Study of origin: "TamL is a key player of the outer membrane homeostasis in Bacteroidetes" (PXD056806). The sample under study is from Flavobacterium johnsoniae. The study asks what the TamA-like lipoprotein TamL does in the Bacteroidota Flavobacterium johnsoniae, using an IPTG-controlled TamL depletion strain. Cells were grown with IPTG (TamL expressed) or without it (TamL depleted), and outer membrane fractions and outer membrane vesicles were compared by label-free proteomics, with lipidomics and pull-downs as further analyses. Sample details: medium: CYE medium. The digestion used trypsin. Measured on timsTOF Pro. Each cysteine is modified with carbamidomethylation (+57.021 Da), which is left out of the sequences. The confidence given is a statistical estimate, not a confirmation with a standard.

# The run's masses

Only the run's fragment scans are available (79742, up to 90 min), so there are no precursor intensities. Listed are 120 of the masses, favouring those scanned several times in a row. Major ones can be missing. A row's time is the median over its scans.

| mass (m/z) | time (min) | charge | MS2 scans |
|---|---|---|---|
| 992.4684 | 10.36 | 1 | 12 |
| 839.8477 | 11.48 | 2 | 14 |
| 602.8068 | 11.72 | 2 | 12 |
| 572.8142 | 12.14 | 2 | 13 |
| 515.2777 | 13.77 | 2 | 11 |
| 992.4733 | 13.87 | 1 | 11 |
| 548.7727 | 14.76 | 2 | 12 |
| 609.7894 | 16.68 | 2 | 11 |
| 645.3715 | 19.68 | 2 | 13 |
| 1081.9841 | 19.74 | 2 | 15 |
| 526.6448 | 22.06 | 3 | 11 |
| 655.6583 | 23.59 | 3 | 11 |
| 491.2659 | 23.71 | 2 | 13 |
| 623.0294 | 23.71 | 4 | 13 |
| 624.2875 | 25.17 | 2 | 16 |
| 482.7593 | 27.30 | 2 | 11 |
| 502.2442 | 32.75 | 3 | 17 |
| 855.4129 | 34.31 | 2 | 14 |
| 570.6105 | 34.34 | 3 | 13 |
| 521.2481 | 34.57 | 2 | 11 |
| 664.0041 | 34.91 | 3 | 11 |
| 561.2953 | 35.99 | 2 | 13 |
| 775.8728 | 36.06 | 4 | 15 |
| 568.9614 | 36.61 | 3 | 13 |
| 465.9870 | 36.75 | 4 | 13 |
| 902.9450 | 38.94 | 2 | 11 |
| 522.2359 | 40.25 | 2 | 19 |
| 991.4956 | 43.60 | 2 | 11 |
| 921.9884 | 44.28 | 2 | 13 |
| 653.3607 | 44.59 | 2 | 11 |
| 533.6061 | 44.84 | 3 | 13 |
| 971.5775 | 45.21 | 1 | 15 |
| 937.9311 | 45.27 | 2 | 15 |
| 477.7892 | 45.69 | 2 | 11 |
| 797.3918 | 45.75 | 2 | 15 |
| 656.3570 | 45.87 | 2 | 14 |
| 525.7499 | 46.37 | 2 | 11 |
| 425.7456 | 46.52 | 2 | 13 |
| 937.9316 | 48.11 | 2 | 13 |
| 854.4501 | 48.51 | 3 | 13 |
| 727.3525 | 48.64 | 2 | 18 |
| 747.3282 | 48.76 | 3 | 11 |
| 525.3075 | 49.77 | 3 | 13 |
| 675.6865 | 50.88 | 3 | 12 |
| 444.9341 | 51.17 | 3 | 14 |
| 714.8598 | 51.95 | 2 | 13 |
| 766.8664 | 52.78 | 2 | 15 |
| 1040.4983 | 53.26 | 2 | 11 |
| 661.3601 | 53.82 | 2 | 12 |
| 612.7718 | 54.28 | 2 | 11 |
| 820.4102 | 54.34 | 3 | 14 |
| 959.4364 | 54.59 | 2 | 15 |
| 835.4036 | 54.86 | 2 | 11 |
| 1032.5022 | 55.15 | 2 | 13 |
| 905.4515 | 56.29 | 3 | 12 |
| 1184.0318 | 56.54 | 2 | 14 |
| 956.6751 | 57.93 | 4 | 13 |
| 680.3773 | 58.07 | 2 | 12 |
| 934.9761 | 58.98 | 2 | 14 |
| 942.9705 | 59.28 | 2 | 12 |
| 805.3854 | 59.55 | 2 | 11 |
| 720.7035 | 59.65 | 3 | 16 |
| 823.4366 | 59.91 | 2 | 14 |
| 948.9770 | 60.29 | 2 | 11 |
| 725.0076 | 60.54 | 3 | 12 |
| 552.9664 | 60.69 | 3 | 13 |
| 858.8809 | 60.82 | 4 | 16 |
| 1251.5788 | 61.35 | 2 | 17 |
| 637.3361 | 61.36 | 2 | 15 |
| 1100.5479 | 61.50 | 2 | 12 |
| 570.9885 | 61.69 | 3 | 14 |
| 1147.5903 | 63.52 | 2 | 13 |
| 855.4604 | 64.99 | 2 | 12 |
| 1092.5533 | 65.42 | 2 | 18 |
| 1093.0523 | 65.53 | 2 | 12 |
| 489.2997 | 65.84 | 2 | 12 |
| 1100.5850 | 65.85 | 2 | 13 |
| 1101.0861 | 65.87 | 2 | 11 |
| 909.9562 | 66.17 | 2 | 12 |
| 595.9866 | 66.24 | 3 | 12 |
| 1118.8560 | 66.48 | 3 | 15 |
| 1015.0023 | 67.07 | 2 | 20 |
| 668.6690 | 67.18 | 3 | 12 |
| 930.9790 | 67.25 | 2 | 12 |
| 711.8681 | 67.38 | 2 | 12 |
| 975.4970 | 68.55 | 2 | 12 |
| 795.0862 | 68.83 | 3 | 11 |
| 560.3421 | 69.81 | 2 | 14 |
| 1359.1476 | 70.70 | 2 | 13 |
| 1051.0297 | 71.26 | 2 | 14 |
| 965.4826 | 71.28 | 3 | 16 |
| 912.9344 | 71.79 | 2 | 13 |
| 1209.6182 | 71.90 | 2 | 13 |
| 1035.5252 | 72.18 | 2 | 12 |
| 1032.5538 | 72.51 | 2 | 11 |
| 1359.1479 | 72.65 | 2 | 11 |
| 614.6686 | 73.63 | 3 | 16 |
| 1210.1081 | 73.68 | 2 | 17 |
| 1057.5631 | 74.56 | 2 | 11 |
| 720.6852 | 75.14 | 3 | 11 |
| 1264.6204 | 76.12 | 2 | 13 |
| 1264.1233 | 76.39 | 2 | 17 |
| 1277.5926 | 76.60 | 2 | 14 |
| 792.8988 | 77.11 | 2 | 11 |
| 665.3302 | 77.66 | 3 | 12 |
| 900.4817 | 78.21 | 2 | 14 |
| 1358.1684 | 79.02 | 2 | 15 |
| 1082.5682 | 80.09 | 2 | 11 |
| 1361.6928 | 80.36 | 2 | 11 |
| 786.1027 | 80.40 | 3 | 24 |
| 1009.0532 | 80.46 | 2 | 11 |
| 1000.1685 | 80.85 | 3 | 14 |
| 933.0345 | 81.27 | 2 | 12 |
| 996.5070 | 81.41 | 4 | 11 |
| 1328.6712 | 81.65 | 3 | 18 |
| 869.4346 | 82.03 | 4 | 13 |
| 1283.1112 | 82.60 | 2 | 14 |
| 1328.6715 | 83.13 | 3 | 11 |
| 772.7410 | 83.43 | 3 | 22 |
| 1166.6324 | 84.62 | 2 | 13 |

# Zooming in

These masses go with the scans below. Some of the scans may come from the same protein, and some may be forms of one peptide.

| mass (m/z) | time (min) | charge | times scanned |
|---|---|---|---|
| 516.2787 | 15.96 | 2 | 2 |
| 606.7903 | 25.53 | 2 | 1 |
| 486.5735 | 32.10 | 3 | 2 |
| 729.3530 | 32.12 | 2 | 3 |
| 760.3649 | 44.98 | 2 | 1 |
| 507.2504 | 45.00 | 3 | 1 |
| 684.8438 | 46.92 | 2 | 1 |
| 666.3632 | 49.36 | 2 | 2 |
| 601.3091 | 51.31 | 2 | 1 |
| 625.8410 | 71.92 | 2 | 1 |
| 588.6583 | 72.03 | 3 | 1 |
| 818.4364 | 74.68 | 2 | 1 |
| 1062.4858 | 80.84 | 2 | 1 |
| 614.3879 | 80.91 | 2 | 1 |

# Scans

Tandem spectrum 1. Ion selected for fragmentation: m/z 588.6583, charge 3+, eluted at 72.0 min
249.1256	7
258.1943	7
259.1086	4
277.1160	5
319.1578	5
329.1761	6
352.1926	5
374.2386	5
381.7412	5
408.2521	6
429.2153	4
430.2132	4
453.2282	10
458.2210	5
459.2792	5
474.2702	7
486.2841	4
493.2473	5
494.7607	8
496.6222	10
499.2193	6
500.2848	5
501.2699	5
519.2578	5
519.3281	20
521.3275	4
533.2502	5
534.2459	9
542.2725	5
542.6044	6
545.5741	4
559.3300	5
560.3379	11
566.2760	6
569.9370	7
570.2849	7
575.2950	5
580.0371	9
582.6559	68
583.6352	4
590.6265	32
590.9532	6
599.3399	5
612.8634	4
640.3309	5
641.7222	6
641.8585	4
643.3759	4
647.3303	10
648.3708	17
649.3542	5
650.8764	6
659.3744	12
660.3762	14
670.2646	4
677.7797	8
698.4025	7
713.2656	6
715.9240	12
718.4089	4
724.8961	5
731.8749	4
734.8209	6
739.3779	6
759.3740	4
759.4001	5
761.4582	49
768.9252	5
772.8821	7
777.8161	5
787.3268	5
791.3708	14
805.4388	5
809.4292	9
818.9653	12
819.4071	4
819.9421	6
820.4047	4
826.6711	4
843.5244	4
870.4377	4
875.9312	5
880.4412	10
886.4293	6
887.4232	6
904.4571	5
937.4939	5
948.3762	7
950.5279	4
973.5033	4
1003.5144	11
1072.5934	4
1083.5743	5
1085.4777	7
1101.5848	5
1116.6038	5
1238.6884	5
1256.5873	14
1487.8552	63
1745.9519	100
Fragment annotation:
y_4	519.33
y_5	648.37
y_6	761.46
y_9^2	559.33
y_11^2	659.37
y_12^2	715.92
y_13	1487.86
y_13^3	496.62
b_2	277.12
b_8	904.46
b_9	1003.51
b_10	1116.60
b_14^2	809.43
y_8-H2O^2	486.28
b_2-H2O	259.11
b_4-H2O	429.22
b_8-H2O	886.43
b_8-NH3	887.42
b_9-H2O^2	493.25
a_2	249.13
p-H2O^3	582.66
internal AEKE	458.22
Top hit: EFGLAEKEVLEIMKK
How sure: 0.99
Not ruled out: none in contention

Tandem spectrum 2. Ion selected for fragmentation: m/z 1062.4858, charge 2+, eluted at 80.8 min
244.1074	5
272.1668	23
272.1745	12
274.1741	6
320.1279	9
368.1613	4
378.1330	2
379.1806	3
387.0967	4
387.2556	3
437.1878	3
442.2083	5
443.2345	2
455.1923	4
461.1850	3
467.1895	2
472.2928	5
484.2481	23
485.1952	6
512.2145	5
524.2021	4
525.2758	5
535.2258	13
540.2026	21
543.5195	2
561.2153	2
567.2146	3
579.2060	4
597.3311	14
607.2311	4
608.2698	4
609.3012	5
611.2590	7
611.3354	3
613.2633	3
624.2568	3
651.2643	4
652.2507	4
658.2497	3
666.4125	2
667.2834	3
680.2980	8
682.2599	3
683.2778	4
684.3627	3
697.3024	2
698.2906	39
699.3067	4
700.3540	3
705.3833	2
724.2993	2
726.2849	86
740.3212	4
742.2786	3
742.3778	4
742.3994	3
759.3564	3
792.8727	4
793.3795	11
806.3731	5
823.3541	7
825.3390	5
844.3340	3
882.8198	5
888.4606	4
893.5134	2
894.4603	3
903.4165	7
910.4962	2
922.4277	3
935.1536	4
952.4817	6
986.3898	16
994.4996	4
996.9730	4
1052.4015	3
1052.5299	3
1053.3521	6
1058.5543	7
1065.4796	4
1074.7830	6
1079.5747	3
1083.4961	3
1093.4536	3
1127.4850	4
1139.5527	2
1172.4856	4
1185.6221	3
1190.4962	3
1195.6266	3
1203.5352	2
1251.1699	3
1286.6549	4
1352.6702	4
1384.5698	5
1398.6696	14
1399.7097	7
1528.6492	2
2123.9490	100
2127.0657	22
Fragment annotation:
y_2	272.17
y_4	484.25
y_5	597.33
y_6	684.36
y_8	888.46
y_12	1398.67
y_13^2	792.87
b_3	320.13
b_5	540.20
b_6	726.28
b_7	823.35
b_8	986.39
a_5	512.21
a_6	698.29
p	2123.95
internal GFY	368.16
internal SYFG	455.19
Top hit: DGFYGWPYSYFGSIPDPR
How sure: 0.99
Not ruled out: none in contention

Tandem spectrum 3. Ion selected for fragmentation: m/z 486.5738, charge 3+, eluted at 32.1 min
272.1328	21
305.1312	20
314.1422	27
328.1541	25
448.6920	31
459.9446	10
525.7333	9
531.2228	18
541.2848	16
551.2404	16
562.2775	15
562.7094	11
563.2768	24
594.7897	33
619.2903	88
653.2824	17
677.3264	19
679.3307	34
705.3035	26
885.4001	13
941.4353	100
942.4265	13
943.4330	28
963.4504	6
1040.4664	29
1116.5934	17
Fragment annotation:
y_4	562.28
y_5	619.29
y_8	941.44
y_2-NH3	272.13
Top hit: NGVFVGQHGSWNR
How sure: 0.90
Not ruled out: none in contention

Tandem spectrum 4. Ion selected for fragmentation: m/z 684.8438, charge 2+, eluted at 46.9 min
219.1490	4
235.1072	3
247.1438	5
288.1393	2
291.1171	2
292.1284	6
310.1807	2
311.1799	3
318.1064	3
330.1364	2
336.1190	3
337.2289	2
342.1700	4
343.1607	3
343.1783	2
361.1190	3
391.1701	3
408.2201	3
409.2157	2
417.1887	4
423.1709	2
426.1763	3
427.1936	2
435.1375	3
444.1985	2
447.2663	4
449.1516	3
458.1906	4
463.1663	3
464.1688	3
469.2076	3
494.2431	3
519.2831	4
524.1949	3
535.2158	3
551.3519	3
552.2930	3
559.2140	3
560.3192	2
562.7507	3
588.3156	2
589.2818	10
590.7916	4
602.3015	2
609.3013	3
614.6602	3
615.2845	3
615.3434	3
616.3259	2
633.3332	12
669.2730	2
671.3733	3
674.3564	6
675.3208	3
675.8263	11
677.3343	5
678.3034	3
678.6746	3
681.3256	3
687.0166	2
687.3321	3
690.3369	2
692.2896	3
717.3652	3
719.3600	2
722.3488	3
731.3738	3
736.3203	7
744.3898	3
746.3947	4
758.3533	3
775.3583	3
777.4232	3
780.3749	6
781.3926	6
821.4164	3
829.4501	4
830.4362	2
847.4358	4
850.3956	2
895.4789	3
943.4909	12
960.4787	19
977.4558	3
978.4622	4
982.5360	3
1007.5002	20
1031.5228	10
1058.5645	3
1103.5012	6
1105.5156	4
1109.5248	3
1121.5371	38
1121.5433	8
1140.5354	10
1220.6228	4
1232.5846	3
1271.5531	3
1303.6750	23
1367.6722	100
Fragment annotation: no assignments
Top hit: unidentified
Some peaks fit a peptide that may have been co-isolated: FVNNLM(ox)WDGKK/2 at m/z 684.34, with b_2 247.14, b_5 588.32, y_5 633.33, y_6 780.37, y_8 1007.50, y_9 1121.54

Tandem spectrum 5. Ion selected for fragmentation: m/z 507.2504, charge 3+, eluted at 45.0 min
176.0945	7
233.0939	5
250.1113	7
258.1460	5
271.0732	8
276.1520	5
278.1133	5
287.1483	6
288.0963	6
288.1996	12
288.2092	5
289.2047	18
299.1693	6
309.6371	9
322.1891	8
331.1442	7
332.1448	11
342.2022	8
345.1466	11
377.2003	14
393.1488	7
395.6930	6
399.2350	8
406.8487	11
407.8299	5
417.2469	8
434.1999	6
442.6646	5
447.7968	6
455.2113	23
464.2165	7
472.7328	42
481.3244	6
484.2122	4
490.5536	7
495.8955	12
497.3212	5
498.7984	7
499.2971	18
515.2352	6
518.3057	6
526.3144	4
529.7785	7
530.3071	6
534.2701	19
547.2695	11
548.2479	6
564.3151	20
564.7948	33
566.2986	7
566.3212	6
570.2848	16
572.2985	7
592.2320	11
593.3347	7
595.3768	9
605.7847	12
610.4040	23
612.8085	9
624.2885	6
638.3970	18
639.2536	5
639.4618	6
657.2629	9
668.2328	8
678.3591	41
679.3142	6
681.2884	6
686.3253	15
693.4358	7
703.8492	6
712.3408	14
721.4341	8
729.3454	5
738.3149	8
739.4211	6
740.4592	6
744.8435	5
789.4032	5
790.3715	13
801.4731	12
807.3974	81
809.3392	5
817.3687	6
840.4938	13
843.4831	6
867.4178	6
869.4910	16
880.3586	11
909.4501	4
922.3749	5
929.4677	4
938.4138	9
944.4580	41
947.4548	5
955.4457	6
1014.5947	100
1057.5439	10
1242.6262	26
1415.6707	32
Fragment annotation:
y_2	288.20
y_3	417.25
y_4	564.32
y_5	678.36
y_6	807.40
y_7	944.46
y_7^2	472.73
y_8	1057.54
y_9^2	564.79
y_10	1242.63
b_2	278.11
y_3-H2O	399.24
y_6-NH3	790.37
y_6-NH3^2	395.69
y_7-NH3^2	464.22
y_10-H2O^2	612.81
b_8-H2O	938.41
internal NAI	299.17
internal AIH	322.19
Top hit: NYNAIHENFEIR
How sure: 0.99
Not ruled out: none in contention

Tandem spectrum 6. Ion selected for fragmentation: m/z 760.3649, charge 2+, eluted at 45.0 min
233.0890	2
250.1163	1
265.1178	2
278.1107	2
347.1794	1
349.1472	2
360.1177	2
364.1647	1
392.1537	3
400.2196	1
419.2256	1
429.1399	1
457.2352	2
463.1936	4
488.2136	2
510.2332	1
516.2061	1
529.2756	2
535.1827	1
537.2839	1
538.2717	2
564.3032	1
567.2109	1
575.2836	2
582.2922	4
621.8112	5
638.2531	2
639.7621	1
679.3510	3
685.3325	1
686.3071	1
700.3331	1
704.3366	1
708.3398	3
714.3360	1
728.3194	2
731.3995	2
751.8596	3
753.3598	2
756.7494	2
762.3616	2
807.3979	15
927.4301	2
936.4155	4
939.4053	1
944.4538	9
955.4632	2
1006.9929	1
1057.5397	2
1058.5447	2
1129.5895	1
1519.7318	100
The same neutral mass as scan 5, in a different charge state and at about the same time. The peaks in common include that scan's b_2, y_4, y_6, y_7 and y_8.
Fragment annotation:
y_4	564.30
y_6	807.40
y_7	944.45
y_8	1057.54
y_8^2	529.28
y_10^2	621.81
b_2	278.11
b_3	392.15
b_4	463.19
y_3-NH3	400.22
y_7-NH3	927.43
b_8-NH3	939.41
a_2	250.12
a_3	364.16
p-NH3^2	751.86
internal YNA	349.15
y_8 13C	1058.54
Top hit: NYNAIHENFEIR
How sure: 0.99
Not ruled out: none in contention

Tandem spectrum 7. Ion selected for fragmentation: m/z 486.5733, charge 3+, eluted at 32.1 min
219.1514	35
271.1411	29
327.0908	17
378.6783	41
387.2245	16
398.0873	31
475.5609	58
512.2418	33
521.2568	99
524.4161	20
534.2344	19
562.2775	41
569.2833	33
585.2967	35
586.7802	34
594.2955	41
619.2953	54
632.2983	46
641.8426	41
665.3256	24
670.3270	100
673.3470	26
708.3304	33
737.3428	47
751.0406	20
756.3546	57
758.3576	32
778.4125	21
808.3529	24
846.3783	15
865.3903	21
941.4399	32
The same precursor as scan 3 and at about the same time. The peaks in common include scan 3's y_4, y_5 and y_8.
Fragment annotation:
y_4	562.28
y_5	619.30
y_6	756.35
y_6^2	378.68
y_8	941.44
y_10^2	594.30
b_3	271.14
y_9-NH3^2	512.24
Top hit: NGVFVGQHGSWNR
How sure: 0.90
Not ruled out: none in contention

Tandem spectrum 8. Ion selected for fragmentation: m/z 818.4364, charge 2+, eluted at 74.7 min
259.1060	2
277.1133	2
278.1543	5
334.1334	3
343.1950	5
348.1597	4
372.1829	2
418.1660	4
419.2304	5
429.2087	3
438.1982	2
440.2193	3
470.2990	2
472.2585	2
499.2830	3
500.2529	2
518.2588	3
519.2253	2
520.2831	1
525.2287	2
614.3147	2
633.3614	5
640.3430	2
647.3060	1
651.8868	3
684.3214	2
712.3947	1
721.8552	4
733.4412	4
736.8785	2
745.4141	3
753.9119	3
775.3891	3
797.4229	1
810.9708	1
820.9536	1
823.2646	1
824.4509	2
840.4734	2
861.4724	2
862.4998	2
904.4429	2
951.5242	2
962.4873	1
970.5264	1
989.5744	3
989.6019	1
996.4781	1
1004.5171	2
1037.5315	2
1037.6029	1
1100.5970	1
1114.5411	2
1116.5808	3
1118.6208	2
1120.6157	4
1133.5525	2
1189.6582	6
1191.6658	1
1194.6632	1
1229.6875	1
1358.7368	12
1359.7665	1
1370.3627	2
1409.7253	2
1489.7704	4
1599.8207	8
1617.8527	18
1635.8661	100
Against scan 1, the neutral mass is about 128.09 Da lighter. Recurring here: scan 1's b_2, b_8 and b_10. Shifted by that mass: scan 1's y_5 to 520.28 (y_4 here), y_6 to 633.36 (y_5 here), y_13 to 1359.77 (y_12 here).
Fragment annotation:
y_2	278.15
y_4	520.28
y_5	633.36
y_7	861.47
y_8	989.57
y_9	1118.62
y_10	1189.66
y_12	1359.77
y_13^2	753.91
b_2	277.11
b_3	334.13
b_5	518.26
b_6	647.31
b_7	775.39
b_8	904.44
b_10	1116.58
b_12	1358.74
b_13	1489.77
y_9-H2O	1100.60
y_13-NH3^2	745.41
b_2-H2O	259.11
b_4-H2O	429.21
b_5-H2O	500.25
b_11-H2O^2	614.31
b_13-NH3^2	736.88
p	1635.87
internal KEVL	470.30
Top hit: EFGLAEKEVLEIMK
How sure: 0.99
Not ruled out: none in contention

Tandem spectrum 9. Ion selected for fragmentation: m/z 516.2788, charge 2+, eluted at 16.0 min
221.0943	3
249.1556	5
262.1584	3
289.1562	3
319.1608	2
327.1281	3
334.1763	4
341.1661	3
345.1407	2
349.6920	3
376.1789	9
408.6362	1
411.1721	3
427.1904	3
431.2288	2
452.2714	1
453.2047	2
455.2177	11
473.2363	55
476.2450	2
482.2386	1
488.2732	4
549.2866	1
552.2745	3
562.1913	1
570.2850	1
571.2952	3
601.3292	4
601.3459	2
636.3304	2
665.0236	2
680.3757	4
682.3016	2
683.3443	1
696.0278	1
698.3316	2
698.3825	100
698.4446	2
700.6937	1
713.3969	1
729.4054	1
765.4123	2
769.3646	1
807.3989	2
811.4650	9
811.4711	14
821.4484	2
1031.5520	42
Fragment annotation:
y_3	319.16
y_4	376.18
y_5	473.24
y_6	601.33
y_7	698.38
y_7^2	349.69
y_8	811.47
b_2	221.09
b_3	334.18
b_4	431.23
b_7	713.40
y_7-H2O	680.38
p	1031.55
internal PGGD	327.13
internal PKPGGD	552.27
Top hit: GYIPKPGGDK
How sure: 0.99
Not ruled out: none in contention

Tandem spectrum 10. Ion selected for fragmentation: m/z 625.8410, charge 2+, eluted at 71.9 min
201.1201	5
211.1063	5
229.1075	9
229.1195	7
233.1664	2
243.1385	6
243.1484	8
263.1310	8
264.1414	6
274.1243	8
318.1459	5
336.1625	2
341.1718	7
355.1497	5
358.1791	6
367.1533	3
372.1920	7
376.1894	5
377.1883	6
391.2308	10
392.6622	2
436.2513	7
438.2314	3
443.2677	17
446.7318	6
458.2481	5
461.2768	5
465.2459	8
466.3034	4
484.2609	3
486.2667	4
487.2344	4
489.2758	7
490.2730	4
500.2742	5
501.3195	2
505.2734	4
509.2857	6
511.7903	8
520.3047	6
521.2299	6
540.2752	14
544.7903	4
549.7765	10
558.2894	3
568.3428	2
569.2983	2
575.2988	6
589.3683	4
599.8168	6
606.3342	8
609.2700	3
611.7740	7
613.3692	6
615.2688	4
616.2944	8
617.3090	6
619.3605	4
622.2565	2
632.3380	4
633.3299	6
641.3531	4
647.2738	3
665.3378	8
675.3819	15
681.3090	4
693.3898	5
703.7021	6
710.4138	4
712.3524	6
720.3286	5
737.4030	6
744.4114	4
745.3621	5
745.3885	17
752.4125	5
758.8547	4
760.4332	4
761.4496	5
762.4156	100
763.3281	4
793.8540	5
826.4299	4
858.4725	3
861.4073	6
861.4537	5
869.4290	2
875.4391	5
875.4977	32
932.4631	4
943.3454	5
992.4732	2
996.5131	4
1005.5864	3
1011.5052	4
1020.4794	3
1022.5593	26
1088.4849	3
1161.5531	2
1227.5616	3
Fragment annotation:
y_3	391.23
y_4	505.27
y_6	675.38
y_7	762.42
y_8	875.50
y_9	1022.56
y_9^2	511.79
b_2	229.12
b_3	376.19
b_4	489.28
b_6	633.33
y_7-H2O	744.41
y_7-NH3	745.39
y_8-NH3	858.47
b_2-H2O	211.11
b_3-H2O	358.18
b_5-H2O	558.29
b_9-NH3^2	486.27
a_2	201.12
a_4	461.28
Top hit: EVFISGLNKPF
How sure: 0.99
Not ruled out: none in contention

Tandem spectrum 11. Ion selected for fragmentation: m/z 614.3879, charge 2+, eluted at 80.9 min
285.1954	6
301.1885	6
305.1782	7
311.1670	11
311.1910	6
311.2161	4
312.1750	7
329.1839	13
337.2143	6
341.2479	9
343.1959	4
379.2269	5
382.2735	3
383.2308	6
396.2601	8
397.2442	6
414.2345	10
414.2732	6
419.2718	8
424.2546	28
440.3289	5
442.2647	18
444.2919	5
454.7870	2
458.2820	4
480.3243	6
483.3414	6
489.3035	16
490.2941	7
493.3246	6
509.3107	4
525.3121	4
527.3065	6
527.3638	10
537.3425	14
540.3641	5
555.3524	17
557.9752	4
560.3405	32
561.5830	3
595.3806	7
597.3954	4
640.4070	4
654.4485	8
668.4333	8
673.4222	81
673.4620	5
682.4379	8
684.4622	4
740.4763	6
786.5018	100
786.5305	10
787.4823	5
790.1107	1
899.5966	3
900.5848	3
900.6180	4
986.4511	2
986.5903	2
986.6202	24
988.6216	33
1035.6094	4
Fragment annotation:
y_3	305.18
y_5	489.30
y_6	560.34
y_7	673.42
y_7^2	337.21
y_8	786.50
y_9	899.60
y_10	986.62
b_4	329.18
b_5	442.26
b_6	555.35
b_7	668.43
b_4-H2O	311.17
b_5-H2O	424.25
b_6-H2O	537.34
a_4	301.19
a_5	414.27
internal AALS	343.20
Top hit: AGISLLIAALSAK
How sure: 0.99
Not ruled out: none in contention

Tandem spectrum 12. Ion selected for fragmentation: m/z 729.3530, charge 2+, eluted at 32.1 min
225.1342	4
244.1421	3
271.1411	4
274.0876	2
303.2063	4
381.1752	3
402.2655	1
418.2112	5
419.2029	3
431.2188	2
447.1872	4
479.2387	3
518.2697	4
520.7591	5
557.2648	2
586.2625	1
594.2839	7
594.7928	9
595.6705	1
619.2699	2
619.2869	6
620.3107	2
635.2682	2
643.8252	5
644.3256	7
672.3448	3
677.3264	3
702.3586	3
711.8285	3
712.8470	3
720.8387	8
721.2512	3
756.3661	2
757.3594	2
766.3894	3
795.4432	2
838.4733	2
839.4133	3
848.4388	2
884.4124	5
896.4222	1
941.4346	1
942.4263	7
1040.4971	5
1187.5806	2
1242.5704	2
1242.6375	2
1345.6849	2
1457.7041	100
The same neutral mass as scan 7, at another charge and at about the same time. Shared peaks include that scan's b_3, y_5, y_6, y_8 and y_10^2.
Fragment annotation:
y_5	619.29
y_6	756.37
y_7	884.41
y_8	941.43
y_9	1040.50
y_9^2	520.76
y_10	1187.58
y_10^2	594.28
y_11^2	643.83
y_12^2	672.34
b_3	271.14
b_4	418.21
b_7	702.36
b_8	839.41
b_9	896.42
b_6-NH3	557.26
p-NH3^2	720.84
p	1457.70
y_11^2 13C	644.33
Top hit: NGVFVGQHGSWNR
How sure: 0.99
Not ruled out: none in contention

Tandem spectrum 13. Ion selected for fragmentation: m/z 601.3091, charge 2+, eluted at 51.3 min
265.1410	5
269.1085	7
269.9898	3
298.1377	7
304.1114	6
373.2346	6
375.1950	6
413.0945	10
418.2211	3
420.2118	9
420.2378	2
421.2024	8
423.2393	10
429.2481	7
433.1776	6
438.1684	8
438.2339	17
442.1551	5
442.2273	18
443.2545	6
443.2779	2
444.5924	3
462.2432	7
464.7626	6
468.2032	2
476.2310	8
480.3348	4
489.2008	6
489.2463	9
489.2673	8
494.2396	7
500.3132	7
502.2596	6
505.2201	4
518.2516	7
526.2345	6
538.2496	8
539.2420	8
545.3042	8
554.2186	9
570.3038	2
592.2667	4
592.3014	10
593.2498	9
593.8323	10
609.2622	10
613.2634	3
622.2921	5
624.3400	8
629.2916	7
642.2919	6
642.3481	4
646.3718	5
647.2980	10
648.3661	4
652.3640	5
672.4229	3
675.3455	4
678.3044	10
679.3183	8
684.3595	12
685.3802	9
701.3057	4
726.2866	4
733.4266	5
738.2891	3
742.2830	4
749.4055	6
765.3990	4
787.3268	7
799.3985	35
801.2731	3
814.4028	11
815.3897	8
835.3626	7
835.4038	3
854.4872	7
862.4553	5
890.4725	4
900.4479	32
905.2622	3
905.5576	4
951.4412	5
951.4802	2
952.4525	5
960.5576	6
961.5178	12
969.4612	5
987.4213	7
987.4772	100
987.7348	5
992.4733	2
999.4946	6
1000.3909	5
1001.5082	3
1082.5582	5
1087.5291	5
Fragment annotation:
y_3	438.23
y_5	684.36
y_6	799.40
y_7	900.45
y_8	987.48
y_8^2	494.24
b_5	518.25
y_3-NH3	421.20
y_8-H2O	969.46
y_9-H2O	1082.56
b_6-H2O	647.30
p-H2O^2	592.30
internal STD	304.11
Top hit: TLSTDFVQYK
How sure: 0.99
Not ruled out: none in contention
Probable second peptide in the scan: KLVTDLLSEGK/2 at m/z 601.85, with y_4 420.21, y_6 646.37, y_8 862.46, y_9 961.52

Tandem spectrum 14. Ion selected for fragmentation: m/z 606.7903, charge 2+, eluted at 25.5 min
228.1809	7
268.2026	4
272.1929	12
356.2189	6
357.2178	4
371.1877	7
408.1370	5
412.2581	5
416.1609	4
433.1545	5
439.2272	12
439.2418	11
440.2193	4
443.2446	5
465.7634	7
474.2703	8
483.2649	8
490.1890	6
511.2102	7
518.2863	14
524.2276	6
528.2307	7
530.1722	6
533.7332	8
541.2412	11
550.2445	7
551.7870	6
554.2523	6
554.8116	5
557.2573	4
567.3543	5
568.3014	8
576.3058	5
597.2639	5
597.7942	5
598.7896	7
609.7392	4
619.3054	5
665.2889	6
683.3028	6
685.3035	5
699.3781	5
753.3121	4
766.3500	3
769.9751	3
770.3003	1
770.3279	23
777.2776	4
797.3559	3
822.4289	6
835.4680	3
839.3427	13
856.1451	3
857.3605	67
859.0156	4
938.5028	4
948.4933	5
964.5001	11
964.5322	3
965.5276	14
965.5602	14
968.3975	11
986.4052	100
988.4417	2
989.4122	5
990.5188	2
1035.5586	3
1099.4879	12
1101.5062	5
Fragment annotation:
y_3	439.23
y_4	554.25
y_5	683.30
y_6	770.33
y_7	857.36
y_8	986.41
y_9	1099.49
y_9^2	550.24
b_3	356.22
b_4	443.24
y_5-H2O	665.29
y_6-NH3	753.31
y_7-H2O	839.34
y_8-H2O	968.40
y_9-H2O^2	541.24
p-H2O^2	597.79
internal EDY	408.14
internal ESSE	433.15
Top hit: LLESSEDYTR
How sure: 0.99
Not ruled out: none in contention

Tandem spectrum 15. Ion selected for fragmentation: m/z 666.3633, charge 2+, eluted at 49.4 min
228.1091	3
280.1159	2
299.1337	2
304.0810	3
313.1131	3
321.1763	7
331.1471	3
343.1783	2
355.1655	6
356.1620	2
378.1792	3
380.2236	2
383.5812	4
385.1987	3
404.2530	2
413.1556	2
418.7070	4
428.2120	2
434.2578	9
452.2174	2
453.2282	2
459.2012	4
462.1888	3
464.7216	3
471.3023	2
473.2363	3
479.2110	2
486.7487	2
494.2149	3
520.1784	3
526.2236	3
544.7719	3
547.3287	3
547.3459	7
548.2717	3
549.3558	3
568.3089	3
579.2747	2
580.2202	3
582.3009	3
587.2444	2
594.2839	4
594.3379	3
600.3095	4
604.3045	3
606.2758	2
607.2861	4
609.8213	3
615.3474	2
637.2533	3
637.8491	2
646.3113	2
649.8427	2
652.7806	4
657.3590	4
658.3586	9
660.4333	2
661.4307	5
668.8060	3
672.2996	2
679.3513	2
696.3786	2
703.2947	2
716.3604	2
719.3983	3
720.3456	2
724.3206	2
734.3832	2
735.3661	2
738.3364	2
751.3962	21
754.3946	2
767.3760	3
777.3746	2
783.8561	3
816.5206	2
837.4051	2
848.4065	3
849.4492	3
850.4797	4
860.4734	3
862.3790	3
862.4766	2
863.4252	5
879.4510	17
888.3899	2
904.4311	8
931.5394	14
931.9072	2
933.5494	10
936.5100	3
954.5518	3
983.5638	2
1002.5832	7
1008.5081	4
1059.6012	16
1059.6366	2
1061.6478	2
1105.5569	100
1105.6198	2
Fragment annotation:
y_4	404.25
y_7	751.40
y_8	879.45
y_9	1008.51
y_10	1105.56
y_11^2	609.82
y_7-NH3	734.38
y_10-NH3^2	544.77
p-H2O^2	657.36
internal PEQP	452.22
internal PSYSL	548.27
Top hit: LIPEQPSYSLGK
How sure: 0.99
Not ruled out: none in contention

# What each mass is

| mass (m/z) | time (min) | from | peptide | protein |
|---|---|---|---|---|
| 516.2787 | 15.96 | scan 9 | GYIPKPGGDK | murA |
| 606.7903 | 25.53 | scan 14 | LLESSEDYTR | Outer membrane lipoprotein carrier protein (A0A1M5HHD4) |
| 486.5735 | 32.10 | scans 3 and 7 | NGVFVGQHGSWNR | Glucose/sorbosone dehydrogenase-like protein (A5FMV9) |
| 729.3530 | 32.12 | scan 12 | NGVFVGQHGSWNR | Glucose/sorbosone dehydrogenase-like protein (A5FMV9) |
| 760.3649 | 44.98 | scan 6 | NYNAIHENFEIR | Transcriptional regulator, TetR family (A0A1M5H387) |
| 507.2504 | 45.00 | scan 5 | NYNAIHENFEIR | Transcriptional regulator, TetR family (A0A1M5H387) |
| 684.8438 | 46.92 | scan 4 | unassigned | - |
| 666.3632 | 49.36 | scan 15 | LIPEQPSYSLGK | DNA polymerase-3 subunit epsilon (A0A1M5MCA9) |
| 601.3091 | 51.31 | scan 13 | TLSTDFVQYK | Outer membrane lipoprotein carrier protein (A0A1M5HHD4) |
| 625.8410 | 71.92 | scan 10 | EVFISGLNKPF | Glucose/sorbosone dehydrogenase-like protein (A5FMV9) |
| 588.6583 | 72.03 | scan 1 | EFGLAEKEVLEIMKK | TIGR03643 family protein (A0A1J7BS08) |
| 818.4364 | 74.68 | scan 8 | EFGLAEKEVLEIMK | TIGR03643 family protein (A0A1J7BS08) |
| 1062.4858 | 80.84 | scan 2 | DGFYGWPYSYFGSIPDPR | Glucose/sorbosone dehydrogenase-like protein (A5FMV9) |
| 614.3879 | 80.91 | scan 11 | AGISLLIAALSAK | murA |

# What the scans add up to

- Scans 1 and 8: 2 peptides of TIGR03643 family protein (BKM63_12705, A0A1J7BS08). These scans cover residues 34-48 of its 92 residues.
- Scans 2, 3, 7, 10 and 12: 3 peptides of Glucose/sorbosone dehydrogenase-like protein (Fjoh_0422, A5FMV9). These scans cover residues 131-141, 283-300 and 342-354 of its 423 residues.
- Scans 9 and 11: 2 peptides of UDP-N-acetylglucosamine 1-carboxyvinyltransferase (murA, A0A1M5KM26). These scans cover residues 113-122 and 393-405 of its 437 residues.
- Scans 13 and 14: 2 peptides of Outer membrane lipoprotein carrier protein (SAMN05444388_101862, A0A1M5HHD4). These scans cover residues 44-53 and 180-189 of its 208 residues.